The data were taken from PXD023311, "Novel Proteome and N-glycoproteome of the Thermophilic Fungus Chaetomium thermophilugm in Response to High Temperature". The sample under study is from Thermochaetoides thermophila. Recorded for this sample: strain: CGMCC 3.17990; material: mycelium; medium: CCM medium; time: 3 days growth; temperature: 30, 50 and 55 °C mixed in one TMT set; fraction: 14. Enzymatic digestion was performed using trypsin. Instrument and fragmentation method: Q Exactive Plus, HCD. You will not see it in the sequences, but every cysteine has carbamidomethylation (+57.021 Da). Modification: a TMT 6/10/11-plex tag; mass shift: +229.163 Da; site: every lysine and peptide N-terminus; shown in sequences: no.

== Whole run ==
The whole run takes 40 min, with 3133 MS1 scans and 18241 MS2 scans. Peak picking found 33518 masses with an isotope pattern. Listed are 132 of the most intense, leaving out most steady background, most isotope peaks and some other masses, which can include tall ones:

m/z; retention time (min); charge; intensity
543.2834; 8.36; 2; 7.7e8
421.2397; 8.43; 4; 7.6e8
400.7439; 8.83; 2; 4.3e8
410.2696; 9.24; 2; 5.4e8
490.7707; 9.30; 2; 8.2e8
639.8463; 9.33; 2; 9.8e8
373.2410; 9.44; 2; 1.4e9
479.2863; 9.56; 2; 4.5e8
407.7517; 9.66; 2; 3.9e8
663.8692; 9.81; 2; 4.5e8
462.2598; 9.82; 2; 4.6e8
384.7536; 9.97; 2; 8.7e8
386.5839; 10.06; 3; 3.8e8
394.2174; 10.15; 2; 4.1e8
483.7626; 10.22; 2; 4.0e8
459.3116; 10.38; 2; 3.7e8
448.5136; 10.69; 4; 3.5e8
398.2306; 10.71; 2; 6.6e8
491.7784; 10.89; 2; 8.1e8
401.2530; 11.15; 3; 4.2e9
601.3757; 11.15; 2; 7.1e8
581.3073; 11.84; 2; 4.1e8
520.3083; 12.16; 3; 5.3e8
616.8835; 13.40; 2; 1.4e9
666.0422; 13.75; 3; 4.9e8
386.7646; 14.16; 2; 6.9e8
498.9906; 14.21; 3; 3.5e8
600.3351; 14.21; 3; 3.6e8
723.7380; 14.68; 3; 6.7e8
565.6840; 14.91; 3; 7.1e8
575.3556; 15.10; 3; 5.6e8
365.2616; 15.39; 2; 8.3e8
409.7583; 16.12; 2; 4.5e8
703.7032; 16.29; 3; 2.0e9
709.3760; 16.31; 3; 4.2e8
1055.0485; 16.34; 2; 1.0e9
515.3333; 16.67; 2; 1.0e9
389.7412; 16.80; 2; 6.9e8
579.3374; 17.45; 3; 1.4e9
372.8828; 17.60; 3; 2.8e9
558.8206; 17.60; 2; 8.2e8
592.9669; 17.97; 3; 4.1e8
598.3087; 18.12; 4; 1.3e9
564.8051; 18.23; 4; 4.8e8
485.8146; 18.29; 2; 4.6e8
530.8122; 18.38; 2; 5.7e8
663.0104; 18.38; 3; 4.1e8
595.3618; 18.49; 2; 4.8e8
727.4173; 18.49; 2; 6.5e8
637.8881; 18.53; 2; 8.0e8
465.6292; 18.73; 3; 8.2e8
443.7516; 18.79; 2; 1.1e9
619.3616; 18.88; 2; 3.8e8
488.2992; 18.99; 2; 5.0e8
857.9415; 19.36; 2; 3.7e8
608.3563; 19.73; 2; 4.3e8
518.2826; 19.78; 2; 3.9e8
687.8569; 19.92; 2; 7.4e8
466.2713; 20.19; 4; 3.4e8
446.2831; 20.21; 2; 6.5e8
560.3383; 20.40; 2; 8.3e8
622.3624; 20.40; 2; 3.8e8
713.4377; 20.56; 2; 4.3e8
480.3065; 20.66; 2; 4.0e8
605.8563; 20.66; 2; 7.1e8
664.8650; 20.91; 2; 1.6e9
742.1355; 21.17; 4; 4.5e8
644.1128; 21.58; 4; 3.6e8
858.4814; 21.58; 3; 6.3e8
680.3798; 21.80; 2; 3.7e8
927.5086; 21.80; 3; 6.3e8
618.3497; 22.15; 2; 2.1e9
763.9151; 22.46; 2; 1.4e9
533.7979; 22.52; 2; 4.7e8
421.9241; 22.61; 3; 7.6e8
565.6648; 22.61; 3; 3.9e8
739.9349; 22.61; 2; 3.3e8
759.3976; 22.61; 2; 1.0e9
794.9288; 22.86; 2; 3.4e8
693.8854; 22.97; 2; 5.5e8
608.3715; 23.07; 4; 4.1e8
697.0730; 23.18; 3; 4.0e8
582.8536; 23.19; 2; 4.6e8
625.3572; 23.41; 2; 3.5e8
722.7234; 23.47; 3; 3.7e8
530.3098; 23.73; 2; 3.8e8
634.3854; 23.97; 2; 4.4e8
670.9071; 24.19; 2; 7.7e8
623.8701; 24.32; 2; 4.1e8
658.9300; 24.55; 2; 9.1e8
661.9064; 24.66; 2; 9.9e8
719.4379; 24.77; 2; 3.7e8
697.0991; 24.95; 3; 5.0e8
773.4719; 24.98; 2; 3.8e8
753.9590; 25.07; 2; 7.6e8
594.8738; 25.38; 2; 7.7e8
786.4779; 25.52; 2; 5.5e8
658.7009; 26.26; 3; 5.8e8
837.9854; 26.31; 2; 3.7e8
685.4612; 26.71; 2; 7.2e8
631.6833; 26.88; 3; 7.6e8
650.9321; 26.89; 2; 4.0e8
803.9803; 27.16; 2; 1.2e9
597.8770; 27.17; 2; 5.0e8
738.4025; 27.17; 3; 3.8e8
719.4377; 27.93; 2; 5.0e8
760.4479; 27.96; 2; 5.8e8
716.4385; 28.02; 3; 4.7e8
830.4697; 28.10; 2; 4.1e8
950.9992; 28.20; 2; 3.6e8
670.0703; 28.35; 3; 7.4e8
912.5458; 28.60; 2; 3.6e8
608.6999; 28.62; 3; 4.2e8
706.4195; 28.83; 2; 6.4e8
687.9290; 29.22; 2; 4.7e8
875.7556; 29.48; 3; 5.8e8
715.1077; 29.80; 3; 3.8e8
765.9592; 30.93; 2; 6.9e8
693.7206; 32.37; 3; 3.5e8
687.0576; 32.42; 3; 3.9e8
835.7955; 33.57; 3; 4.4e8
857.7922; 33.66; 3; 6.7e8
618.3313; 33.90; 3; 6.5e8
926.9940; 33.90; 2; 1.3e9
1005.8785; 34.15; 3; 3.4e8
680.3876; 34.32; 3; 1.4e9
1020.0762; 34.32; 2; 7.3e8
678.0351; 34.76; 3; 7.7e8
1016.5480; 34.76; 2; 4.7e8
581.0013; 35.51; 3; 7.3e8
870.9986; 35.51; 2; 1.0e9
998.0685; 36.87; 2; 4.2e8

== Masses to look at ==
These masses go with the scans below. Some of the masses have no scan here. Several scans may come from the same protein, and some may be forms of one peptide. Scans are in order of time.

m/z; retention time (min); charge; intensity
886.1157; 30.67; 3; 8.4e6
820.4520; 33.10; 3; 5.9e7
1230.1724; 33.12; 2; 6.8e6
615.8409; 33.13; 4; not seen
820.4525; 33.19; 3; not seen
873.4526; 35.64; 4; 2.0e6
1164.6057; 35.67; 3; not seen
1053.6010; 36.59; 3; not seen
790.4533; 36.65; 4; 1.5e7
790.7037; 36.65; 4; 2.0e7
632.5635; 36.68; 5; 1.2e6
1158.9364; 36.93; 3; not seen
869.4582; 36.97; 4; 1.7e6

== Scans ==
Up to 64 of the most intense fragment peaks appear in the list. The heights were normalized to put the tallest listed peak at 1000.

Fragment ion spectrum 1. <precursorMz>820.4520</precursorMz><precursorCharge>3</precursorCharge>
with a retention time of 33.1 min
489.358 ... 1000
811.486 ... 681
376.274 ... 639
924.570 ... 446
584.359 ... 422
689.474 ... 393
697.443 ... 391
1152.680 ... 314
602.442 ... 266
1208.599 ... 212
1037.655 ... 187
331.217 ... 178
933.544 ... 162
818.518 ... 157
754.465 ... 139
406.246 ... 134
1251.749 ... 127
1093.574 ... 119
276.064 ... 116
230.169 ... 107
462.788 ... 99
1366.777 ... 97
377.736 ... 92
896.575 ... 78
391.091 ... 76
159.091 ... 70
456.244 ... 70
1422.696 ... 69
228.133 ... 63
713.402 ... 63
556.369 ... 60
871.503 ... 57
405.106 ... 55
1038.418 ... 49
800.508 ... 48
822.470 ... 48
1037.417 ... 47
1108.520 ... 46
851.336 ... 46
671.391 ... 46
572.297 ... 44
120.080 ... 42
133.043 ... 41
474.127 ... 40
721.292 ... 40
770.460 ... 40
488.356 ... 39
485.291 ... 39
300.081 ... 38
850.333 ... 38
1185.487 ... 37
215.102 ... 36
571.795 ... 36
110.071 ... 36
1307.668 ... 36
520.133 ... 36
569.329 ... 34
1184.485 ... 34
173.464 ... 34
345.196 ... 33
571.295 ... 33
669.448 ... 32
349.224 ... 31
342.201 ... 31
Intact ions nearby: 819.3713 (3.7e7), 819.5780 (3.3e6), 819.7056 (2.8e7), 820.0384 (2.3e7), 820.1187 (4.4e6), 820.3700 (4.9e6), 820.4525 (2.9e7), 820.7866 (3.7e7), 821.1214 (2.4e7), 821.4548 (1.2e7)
Annotated peaks:
376.27: y1
489.36: y2
602.44: y3
689.47: y4
818.52: y5
933.54: y6
1093.57: y7
1208.60: y8
1307.67: y9
1422.70: y10
331.22: b1
485.29: b3
584.36: b4
697.44: b5
754.47: b6
811.49: b7
924.57: b8
1037.66: b9
1152.68: b10
1251.75: b11
1366.78: b12
800.51: y5-18
556.37: a4
669.45: a5
896.58: a8
215.10: int(DV)
228.13: int(IGG)
276.06: int(DC)
342.20: int(LLD)
391.09: int(DCD)
405.11: int(CDE)
520.13: int(DCDE)
133.04: imm. C(cam)
230.17: whole tag
Putative peptide: TPGVIGGLLDVDCDESIIK (0.99)
Source protein: Clathrin heavy chain (CTHT_0072960, G0SHQ1, Chaetomium thermophilum)

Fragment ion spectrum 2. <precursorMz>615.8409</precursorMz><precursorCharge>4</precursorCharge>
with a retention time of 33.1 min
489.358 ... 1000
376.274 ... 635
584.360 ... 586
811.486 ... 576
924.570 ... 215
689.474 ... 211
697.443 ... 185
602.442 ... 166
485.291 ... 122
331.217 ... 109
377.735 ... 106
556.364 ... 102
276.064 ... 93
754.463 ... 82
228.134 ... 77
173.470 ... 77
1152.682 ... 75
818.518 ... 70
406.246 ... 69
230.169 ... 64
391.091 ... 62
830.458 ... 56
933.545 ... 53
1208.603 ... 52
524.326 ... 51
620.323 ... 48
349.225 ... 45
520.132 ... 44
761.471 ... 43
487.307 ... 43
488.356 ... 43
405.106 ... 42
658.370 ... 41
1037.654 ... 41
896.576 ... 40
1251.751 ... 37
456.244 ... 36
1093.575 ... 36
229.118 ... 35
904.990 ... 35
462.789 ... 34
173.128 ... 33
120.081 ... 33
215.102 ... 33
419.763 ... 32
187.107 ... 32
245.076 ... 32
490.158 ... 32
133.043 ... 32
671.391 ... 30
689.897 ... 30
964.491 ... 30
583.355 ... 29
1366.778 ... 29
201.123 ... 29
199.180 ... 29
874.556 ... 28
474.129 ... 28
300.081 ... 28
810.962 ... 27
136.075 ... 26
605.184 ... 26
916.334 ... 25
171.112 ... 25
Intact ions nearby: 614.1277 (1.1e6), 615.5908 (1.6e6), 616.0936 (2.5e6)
Annotated peaks:
376.27: y1
489.36: y2
602.44: y3
689.47: y4
818.52: y5
933.55: y6
1093.58: y7
1208.60: y8
331.22: b1
485.29: b3
584.36: b4
697.44: b5
754.46: b6
811.49: b7
924.57: b8
1037.65: b9
1152.68: b10
1251.75: b11
1366.78: b12
556.36: a4
896.58: a8
171.11: int(IG)
173.13: int(SI-28)
187.11: int(DV-28)
201.12: int(SI)
215.10: int(DV)
228.13: int(IGG)
229.12: int(LD)
245.08: int(DE)
276.06: int(DC)
391.09: int(DCD)
405.11: int(CDE)
490.16: int(DVDC)
520.13: int(DCDE)
133.04: imm. C(cam)
230.17: whole tag
Putative peptide: TPGVIGGLLDVDCDESIIK at M+1 (0.99)
Source protein: Clathrin heavy chain (CTHT_0072960, G0SHQ1, Chaetomium thermophilum)

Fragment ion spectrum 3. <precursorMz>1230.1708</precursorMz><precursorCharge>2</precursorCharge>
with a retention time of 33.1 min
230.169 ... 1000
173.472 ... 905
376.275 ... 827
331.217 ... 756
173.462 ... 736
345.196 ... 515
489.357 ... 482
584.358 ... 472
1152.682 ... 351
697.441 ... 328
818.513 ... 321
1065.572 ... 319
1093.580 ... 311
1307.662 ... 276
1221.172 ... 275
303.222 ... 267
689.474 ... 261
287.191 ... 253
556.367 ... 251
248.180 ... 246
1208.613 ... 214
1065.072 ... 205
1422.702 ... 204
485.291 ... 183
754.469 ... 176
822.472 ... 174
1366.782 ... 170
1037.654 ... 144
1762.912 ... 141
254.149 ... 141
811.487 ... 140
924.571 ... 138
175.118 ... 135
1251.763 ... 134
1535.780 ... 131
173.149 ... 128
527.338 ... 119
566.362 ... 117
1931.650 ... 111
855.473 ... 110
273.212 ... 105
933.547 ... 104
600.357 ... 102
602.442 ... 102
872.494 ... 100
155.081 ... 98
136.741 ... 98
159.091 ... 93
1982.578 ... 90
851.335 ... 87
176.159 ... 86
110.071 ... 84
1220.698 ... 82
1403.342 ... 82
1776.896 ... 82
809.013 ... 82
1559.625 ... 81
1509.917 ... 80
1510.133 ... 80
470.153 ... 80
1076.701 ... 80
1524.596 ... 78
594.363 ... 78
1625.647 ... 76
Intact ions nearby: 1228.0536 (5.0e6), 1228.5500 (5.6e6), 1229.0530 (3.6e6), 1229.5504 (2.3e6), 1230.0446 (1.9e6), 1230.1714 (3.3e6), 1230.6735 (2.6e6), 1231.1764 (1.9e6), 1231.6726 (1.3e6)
Same neutral mass as scan 1, at another charge and at about the same time. Recurring here: scan 1's y3, y4, y5, y6, y7, y8, y9 and y10.
Annotated peaks:
376.28: y1
489.36: y2
602.44: y3
689.47: y4
818.51: y5
933.55: y6
1093.58: y7
1208.61: y8
1307.66: y9
1422.70: y10
1535.78: y11
1762.91: y14
1065.07: y18^2
331.22: b1
485.29: b3
584.36: b4
697.44: b5
754.47: b6
811.49: b7
924.57: b8
1037.65: b9
1152.68: b10
1251.76: b11
1366.78: b12
303.22: a1
556.37: a4
1221.17: precursor-18^2
155.08: int(PG)
254.15: int(PGV)
230.17: whole tag
1065.57: y18^2+i
Putative peptide: TPGVIGGLLDVDCDESIIK (0.99)
Source protein: Clathrin heavy chain (CTHT_0072960, G0SHQ1, Chaetomium thermophilum)

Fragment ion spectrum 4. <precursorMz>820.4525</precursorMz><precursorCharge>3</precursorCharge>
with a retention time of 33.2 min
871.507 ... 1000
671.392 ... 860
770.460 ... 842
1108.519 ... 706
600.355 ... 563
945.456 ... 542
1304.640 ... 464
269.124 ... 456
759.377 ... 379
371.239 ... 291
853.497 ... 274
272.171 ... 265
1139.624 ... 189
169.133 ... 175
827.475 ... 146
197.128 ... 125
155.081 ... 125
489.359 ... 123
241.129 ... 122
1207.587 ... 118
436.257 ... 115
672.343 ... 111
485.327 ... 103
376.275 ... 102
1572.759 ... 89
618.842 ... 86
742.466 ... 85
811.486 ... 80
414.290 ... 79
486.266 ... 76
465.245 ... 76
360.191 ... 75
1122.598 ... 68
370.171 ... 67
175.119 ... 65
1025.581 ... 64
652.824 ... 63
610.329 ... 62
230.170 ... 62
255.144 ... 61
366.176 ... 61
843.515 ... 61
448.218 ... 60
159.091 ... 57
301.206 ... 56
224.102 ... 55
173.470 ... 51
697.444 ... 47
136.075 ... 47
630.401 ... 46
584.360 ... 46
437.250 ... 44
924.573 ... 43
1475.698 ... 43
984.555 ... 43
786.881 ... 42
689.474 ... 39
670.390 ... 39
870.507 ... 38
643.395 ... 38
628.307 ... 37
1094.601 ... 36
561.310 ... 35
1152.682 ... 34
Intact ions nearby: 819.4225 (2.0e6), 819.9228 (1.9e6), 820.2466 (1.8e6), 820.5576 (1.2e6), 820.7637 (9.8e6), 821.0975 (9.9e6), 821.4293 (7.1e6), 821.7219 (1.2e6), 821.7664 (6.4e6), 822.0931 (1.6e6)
Same precursor as scan 1 and at about the same time. Recurring here: that scan's b4, b5, b7, b8, b10, y1, y2 and y4.
Annotated peaks:
376.28: y1
489.36: y2
689.47: y4
584.36: b4
697.44: b5
811.49: b7
924.57: b8
1152.68: b10
230.17: whole tag
Putative peptide: TPGVIGGLLDVDCDESIIK (0.90)
Source protein: Clathrin heavy chain (CTHT_0072960, G0SHQ1, Chaetomium thermophilum)

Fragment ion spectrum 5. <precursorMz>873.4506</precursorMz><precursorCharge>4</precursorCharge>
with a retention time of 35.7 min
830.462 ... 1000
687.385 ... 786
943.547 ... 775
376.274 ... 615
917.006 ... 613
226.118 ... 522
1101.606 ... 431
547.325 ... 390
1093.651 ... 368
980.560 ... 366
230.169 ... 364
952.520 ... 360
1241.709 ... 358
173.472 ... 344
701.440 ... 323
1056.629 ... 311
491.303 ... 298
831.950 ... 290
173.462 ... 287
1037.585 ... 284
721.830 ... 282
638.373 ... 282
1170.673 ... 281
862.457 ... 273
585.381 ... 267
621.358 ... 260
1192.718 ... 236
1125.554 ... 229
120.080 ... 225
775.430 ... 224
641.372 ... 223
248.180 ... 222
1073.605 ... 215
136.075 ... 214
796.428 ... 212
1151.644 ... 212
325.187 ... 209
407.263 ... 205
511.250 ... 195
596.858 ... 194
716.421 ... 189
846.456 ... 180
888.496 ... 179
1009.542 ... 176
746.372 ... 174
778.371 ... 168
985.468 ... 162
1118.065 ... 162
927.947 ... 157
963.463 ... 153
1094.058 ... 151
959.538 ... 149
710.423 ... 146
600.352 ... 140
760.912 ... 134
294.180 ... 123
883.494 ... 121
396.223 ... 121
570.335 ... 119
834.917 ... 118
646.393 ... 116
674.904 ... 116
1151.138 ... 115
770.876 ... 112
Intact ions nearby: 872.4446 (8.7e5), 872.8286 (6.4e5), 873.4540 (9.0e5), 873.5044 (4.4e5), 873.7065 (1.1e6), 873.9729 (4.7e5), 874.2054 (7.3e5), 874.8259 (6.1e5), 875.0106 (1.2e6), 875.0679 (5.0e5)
Annotated peaks:
376.27: y1
491.30: y2
638.37: y3
775.43: y4
862.46: y5
721.83: y10^2
778.37: y11^2
834.92: y12^2
927.95: y14^2
963.46: y15^2
1125.55: y18^2
585.38: b3
716.42: b4
830.46: b5
943.55: b6
1056.63: b7
1170.67: b8
1241.71: b9
746.37: y11-64^2
325.19: int(PQV)
396.22: int(INAP)
511.25: int(PQVAD)
120.08: imm. F
230.17: whole tag
Putative peptide: LLEMNLINAPQVADAILGNDM(+15.99)FSHFDK (0.90)
Source protein: Clathrin heavy chain (CTHT_0072960, G0SHQ1, Chaetomium thermophilum)

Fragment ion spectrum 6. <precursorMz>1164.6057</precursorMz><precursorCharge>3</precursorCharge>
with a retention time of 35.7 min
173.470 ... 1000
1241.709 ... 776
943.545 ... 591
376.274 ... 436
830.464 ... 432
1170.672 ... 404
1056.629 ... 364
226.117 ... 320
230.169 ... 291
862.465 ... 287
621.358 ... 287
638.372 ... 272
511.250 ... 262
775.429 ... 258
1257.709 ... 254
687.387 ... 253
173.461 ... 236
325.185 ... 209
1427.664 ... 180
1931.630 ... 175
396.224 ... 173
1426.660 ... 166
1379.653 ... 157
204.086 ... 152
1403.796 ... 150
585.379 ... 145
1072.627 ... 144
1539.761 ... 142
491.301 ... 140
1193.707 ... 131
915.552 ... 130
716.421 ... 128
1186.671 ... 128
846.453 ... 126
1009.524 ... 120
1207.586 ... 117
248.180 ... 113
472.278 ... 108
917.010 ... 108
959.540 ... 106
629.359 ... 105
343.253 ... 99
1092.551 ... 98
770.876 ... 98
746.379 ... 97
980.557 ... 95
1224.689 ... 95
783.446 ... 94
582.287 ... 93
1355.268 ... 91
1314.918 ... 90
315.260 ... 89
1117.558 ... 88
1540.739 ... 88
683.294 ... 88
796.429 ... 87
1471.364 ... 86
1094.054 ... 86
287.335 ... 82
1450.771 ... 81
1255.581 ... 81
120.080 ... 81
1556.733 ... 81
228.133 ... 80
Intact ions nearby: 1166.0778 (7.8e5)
Annotated peaks:
376.27: y1
491.30: y2
638.37: y3
775.43: y4
862.47: y5
1009.52: y6
343.25: b1
585.38: b3
716.42: b4
830.46: b5
943.55: b6
1056.63: b7
1170.67: b8
1241.71: b9
1207.59: y8-64
1224.69: b9-17
315.26: a1
915.55: a6
325.19: int(PQV)
396.22: int(INAP)
511.25: int(PQVAD)
582.29: int(PQVADA)
120.08: imm. F
230.17: whole tag
Putative peptide: LLEMNLINAPQVADAILGNDM(+15.99)FSHFDK at M+1 (0.70); LLEMNLINAPQVADAILGN(+0.98)DM(+15.99)FSHFDK (0.20); LLEMNLINAP(+15.99)QVADAILGNDMFSHFDK at M+1 (0.10)
Source protein: Clathrin heavy chain (CTHT_0072960, G0SHQ1, Chaetomium thermophilum)

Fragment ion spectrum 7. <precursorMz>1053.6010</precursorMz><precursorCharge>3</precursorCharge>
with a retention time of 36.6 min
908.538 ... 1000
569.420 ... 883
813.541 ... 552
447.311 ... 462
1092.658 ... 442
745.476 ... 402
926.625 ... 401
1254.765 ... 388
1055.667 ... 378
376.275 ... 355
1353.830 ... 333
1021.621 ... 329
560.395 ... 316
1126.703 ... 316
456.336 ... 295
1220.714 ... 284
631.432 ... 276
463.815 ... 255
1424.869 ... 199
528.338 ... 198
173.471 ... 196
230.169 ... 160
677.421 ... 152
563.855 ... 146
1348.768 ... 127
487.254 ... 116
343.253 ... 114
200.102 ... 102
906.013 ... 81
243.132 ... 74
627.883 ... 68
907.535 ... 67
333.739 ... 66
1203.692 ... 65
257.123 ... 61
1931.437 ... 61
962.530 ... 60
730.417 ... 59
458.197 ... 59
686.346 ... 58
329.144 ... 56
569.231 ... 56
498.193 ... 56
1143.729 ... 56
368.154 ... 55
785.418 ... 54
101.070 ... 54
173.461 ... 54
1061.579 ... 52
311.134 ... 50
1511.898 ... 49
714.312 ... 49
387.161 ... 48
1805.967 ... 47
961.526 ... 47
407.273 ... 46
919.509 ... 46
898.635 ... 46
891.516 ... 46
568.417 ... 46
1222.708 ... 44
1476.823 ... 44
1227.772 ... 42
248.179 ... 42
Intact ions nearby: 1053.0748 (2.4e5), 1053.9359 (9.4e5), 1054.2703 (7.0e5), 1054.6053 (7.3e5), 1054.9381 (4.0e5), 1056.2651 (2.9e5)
Annotated peaks:
376.28: y1
447.31: y2
560.40: y3
631.43: y4
745.48: y5
908.54: y6
1021.62: y7
1092.66: y8
1220.71: y9
1348.77: y10
1476.82: y11
1805.97: y15
343.25: b1
456.34: b2
569.42: b3
813.54: b5
926.63: b6
1055.67: b7
1126.70: b8
1254.77: b9
1353.83: b10
1424.87: b11
1511.90: b12
891.52: y6-17
1203.69: y9-17
898.64: a6
200.10: int(AQ)
243.13: int(LE)
257.12: int(QQ)
311.13: int(EAQ-18)
329.14: int(EAQ)
387.16: int(SGNQ)
487.25: int(PFLE)
686.35: int(PFLEAQ)
101.07: imm. Q
230.17: whole tag
Putative peptide: LLLPFLEAQVASGNQQQAIYNALAK (0.99)
Source protein: Clathrin heavy chain (CTHT_0072960, G0SHQ1, Chaetomium thermophilum)

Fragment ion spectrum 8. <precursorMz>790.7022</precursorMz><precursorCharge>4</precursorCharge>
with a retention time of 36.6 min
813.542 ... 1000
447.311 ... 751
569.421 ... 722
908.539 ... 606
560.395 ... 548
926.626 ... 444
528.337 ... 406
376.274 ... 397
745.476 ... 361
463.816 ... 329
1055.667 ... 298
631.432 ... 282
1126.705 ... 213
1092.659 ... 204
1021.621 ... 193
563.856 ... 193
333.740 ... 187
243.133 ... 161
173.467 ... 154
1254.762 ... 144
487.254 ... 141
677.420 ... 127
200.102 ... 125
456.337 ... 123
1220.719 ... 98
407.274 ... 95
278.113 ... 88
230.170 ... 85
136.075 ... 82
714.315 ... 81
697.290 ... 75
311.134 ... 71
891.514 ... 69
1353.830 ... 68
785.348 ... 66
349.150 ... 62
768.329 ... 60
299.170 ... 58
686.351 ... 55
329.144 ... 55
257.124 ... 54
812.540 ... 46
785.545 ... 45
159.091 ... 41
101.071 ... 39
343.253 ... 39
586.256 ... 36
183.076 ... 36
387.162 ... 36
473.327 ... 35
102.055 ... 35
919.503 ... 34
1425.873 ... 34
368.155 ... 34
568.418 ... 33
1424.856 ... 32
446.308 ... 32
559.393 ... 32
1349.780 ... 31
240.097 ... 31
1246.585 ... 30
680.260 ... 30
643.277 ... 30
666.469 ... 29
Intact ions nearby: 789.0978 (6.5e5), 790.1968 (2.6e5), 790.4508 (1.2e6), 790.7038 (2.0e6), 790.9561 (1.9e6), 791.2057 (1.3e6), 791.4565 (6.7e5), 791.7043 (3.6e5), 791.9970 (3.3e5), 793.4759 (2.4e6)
Annotated peaks:
376.27: y1
447.31: y2
560.40: y3
631.43: y4
745.48: y5
908.54: y6
1021.62: y7
1092.66: y8
1220.72: y9
343.25: b1
456.34: b2
569.42: b3
666.47: b4
813.54: b5
926.63: b6
1055.67: b7
1126.71: b8
1254.76: b9
1353.83: b10
1424.86: b11
891.51: y6-17
785.55: a5
200.10: int(AQ)
243.13: int(LE)
257.12: int(QQ)
278.11: int(YN)
299.17: int(AQV)
311.13: int(EAQ-18)
329.14: int(EAQ)
349.15: int(YNA)
387.16: int(SGNQ)
487.25: int(PFLE)
686.35: int(PFLEAQ)
101.07: imm. Q
102.06: imm. E
136.08: imm. Y
230.17: whole tag
Putative peptide: LLLPFLEAQVASGNQQQAIYNALAK at M+1 (0.85); LLLPFLEAQVASGN(+0.98)QQQAIYNALAK (0.10)
The 1 Da shift has two readings: isotope or deamidation.
Source protein: Clathrin heavy chain (CTHT_0072960, G0SHQ1, Chaetomium thermophilum)

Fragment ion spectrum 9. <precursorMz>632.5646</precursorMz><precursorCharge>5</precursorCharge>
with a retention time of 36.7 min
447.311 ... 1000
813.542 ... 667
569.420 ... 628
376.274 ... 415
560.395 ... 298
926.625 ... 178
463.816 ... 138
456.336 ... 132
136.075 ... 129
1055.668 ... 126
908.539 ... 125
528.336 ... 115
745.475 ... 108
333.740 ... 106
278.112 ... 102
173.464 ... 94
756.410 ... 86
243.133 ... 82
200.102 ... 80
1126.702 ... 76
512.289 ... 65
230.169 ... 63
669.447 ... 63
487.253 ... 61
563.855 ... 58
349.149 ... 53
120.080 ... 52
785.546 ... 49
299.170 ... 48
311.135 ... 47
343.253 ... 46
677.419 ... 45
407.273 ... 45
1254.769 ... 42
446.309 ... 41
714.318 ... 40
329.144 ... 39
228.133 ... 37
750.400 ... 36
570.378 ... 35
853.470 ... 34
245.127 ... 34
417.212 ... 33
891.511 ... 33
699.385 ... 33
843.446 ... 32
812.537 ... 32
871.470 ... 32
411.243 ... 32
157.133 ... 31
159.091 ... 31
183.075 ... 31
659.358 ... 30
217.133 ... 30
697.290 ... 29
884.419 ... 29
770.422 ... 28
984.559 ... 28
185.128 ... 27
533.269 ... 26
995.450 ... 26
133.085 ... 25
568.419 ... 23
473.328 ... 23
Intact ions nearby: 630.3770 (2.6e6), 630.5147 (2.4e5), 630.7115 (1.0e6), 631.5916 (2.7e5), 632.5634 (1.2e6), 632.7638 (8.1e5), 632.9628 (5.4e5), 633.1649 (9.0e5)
Same neutral mass as scan 7, in a different charge state and at about the same time. Recurring here: that scan's b7, b8, b9, y1, y2, y3, y5 and y6.
Annotated peaks:
376.27: y1
447.31: y2
560.40: y3
745.48: y5
908.54: y6
343.25: b1
456.34: b2
569.42: b3
813.54: b5
926.63: b6
1055.67: b7
1126.70: b8
1254.77: b9
891.51: y6-17
785.55: a5
157.13: int(AI-28)
185.13: int(AI)
200.10: int(AQ)
217.13: int(PF-28)
228.13: int(QV)
243.13: int(LE)
245.13: int(PF)
278.11: int(YN)
299.17: int(AQV)
311.14: int(EAQ-18)
329.14: int(EAQ)
349.15: int(YNA)
487.25: int(PFLE)
120.08: imm. F
136.08: imm. Y
230.17: whole tag
Putative peptide: LLLPFLEAQVASGNQQQAIYNALAK (0.99)
Source protein: Clathrin heavy chain (CTHT_0072960, G0SHQ1, Chaetomium thermophilum)

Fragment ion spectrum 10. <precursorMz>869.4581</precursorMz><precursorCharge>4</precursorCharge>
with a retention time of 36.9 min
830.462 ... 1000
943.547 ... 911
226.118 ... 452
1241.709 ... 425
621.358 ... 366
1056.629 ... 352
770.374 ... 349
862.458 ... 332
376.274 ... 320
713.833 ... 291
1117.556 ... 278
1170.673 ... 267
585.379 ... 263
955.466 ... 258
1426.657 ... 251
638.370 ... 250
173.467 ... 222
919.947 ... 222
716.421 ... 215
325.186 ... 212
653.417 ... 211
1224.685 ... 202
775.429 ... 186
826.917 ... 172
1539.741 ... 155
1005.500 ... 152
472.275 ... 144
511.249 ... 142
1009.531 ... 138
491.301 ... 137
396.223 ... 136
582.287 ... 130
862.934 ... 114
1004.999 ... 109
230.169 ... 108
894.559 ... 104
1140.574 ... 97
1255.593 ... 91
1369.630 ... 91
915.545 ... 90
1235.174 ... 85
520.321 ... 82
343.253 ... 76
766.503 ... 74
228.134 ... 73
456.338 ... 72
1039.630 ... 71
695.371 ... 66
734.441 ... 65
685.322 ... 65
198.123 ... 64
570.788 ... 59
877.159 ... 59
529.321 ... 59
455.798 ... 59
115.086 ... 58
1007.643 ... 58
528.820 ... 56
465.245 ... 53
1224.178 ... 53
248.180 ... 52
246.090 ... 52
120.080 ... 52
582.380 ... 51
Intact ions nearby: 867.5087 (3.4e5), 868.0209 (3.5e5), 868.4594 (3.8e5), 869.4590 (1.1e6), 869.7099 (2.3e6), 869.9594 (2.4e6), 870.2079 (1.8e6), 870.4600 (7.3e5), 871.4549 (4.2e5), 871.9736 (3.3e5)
Against scan 5, the neutral mass is about 15.97 Da lighter. Shared peaks include that scan's b7, b8, b9, y1, y2, y3, y4 and y5. Shifted by that mass, divided by the ion's charge: that scan's y10^2 to 713.83, y11^2 to 770.37, y12^2 to 826.92, y14^2 to 919.95, y15^2 to 955.47.
Annotated peaks:
376.27: y1
491.30: y2
638.37: y3
775.43: y4
862.46: y5
1009.53: y6
1140.57: y7
570.79: y7^2
1255.59: y8
1369.63: y9
685.32: y9^2
1426.66: y10
713.83: y10^2
1539.74: y11
770.37: y11^2
826.92: y12^2
919.95: y14^2
955.47: y15^2
1005.00: y16^2
1117.56: y18^2
343.25: b1
456.34: b2
585.38: b3
716.42: b4
830.46: b5
943.55: b6
1056.63: b7
1170.67: b8
1241.71: b9
1224.69: b9-17
915.55: a6
198.12: int(PQ-28)
226.12: int(PQ)
228.13: int(NL)
246.09: int(MN)
325.19: int(PQV)
396.22: int(INAP)
511.25: int(PQVAD)
582.29: int(PQVADA)
120.08: imm. F
230.17: whole tag
1005.50: y16^2+i
Putative peptide: LLEMNLINAPQVADAILGNDMFSHFDK (0.99)
Source protein: Clathrin heavy chain (CTHT_0072960, G0SHQ1, Chaetomium thermophilum)

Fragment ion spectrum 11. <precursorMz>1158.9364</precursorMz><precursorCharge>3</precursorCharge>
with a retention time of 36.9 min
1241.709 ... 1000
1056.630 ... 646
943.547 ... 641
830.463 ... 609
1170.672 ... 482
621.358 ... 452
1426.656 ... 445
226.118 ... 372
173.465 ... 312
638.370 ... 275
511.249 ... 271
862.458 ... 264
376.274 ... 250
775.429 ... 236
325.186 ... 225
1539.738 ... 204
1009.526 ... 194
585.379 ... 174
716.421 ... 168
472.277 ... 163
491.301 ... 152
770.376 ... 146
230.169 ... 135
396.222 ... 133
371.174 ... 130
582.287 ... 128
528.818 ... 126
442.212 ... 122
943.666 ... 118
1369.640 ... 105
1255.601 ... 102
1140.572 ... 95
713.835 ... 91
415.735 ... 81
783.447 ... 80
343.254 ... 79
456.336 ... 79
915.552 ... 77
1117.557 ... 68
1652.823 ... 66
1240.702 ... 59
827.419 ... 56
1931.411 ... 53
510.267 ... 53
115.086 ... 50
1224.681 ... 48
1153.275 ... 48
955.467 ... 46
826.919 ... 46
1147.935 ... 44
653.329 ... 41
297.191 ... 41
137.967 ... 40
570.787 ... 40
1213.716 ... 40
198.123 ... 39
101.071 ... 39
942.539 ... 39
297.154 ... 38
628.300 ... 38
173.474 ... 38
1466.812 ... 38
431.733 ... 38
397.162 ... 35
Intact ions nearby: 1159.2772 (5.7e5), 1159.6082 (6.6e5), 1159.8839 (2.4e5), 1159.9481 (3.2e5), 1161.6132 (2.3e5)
Same neutral mass as scan 10, at another charge and at about the same time. Recurring here: scan 10's y9, y10, y10^2, y11, y11^2, y12^2, y15^2 and y18^2.
Annotated peaks:
376.27: y1
491.30: y2
638.37: y3
775.43: y4
862.46: y5
431.73: y5^2
1009.53: y6
1140.57: y7
570.79: y7^2
1255.60: y8
628.30: y8^2
1369.64: y9
1426.66: y10
713.84: y10^2
1539.74: y11
770.38: y11^2
1652.82: y12
826.92: y12^2
955.47: y15^2
1117.56: y18^2
343.25: b1
456.34: b2
585.38: b3
716.42: b4
830.46: b5
943.55: b6
1056.63: b7
1170.67: b8
1241.71: b9
1466.81: b11
1224.68: b9-17
915.55: a6
1213.72: a9
1153.28: precursor-17^3
198.12: int(PQ-28)
226.12: int(PQ)
297.15: int(APQ)
325.19: int(PQV)
396.22: int(INAP)
511.25: int(PQVAD)
582.29: int(PQVADA)
101.07: imm. Q
230.17: whole tag
827.42: y12^2+i
Putative peptide: LLEMNLINAPQVADAILGNDMFSHFDK (0.99)
Source protein: Clathrin heavy chain (CTHT_0072960, G0SHQ1, Chaetomium thermophilum)

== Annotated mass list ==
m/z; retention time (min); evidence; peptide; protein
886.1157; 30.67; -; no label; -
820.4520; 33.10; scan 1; TPGVIGGLLDVDCDESIIK; Clathrin heavy chain (G0SHQ1)
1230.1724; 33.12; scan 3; TPGVIGGLLDVDCDESIIK; Clathrin heavy chain (G0SHQ1)
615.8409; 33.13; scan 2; TPGVIGGLLDVDCDESIIK at M+1; Clathrin heavy chain (G0SHQ1)
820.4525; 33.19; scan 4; TPGVIGGLLDVDCDESIIK; Clathrin heavy chain (G0SHQ1)
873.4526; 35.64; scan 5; LLEMNLINAPQVADAILGNDM(+15.99)FSHFDK; Clathrin heavy chain (G0SHQ1)
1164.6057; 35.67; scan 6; LLEMNLINAPQVADAILGNDM(+15.99)FSHFDK at M+1 (modification uncertain); Clathrin heavy chain (G0SHQ1)
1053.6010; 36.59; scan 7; LLLPFLEAQVASGNQQQAIYNALAK; Clathrin heavy chain (G0SHQ1)
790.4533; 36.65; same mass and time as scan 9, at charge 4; LLLPFLEAQVASGNQQQAIYNALAK; Clathrin heavy chain (G0SHQ1)
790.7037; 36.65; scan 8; LLLPFLEAQVASGNQQQAIYNALAK at M+1; Clathrin heavy chain (G0SHQ1)
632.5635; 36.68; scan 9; LLLPFLEAQVASGNQQQAIYNALAK; Clathrin heavy chain (G0SHQ1)
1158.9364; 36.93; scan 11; LLEMNLINAPQVADAILGNDMFSHFDK; Clathrin heavy chain (G0SHQ1)
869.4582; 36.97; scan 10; LLEMNLINAPQVADAILGNDMFSHFDK; Clathrin heavy chain (G0SHQ1)

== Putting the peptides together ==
- Scans 1, 2, 3, 4, 5, 6, 7, 8, 9, 10 and 11: 3 peptides of Clathrin heavy chain (CTHT_0072960, G0SHQ1, Chaetomium thermophilum). These scans cover residues 588-614, 819-837 and 865-889 of its 1682 residues.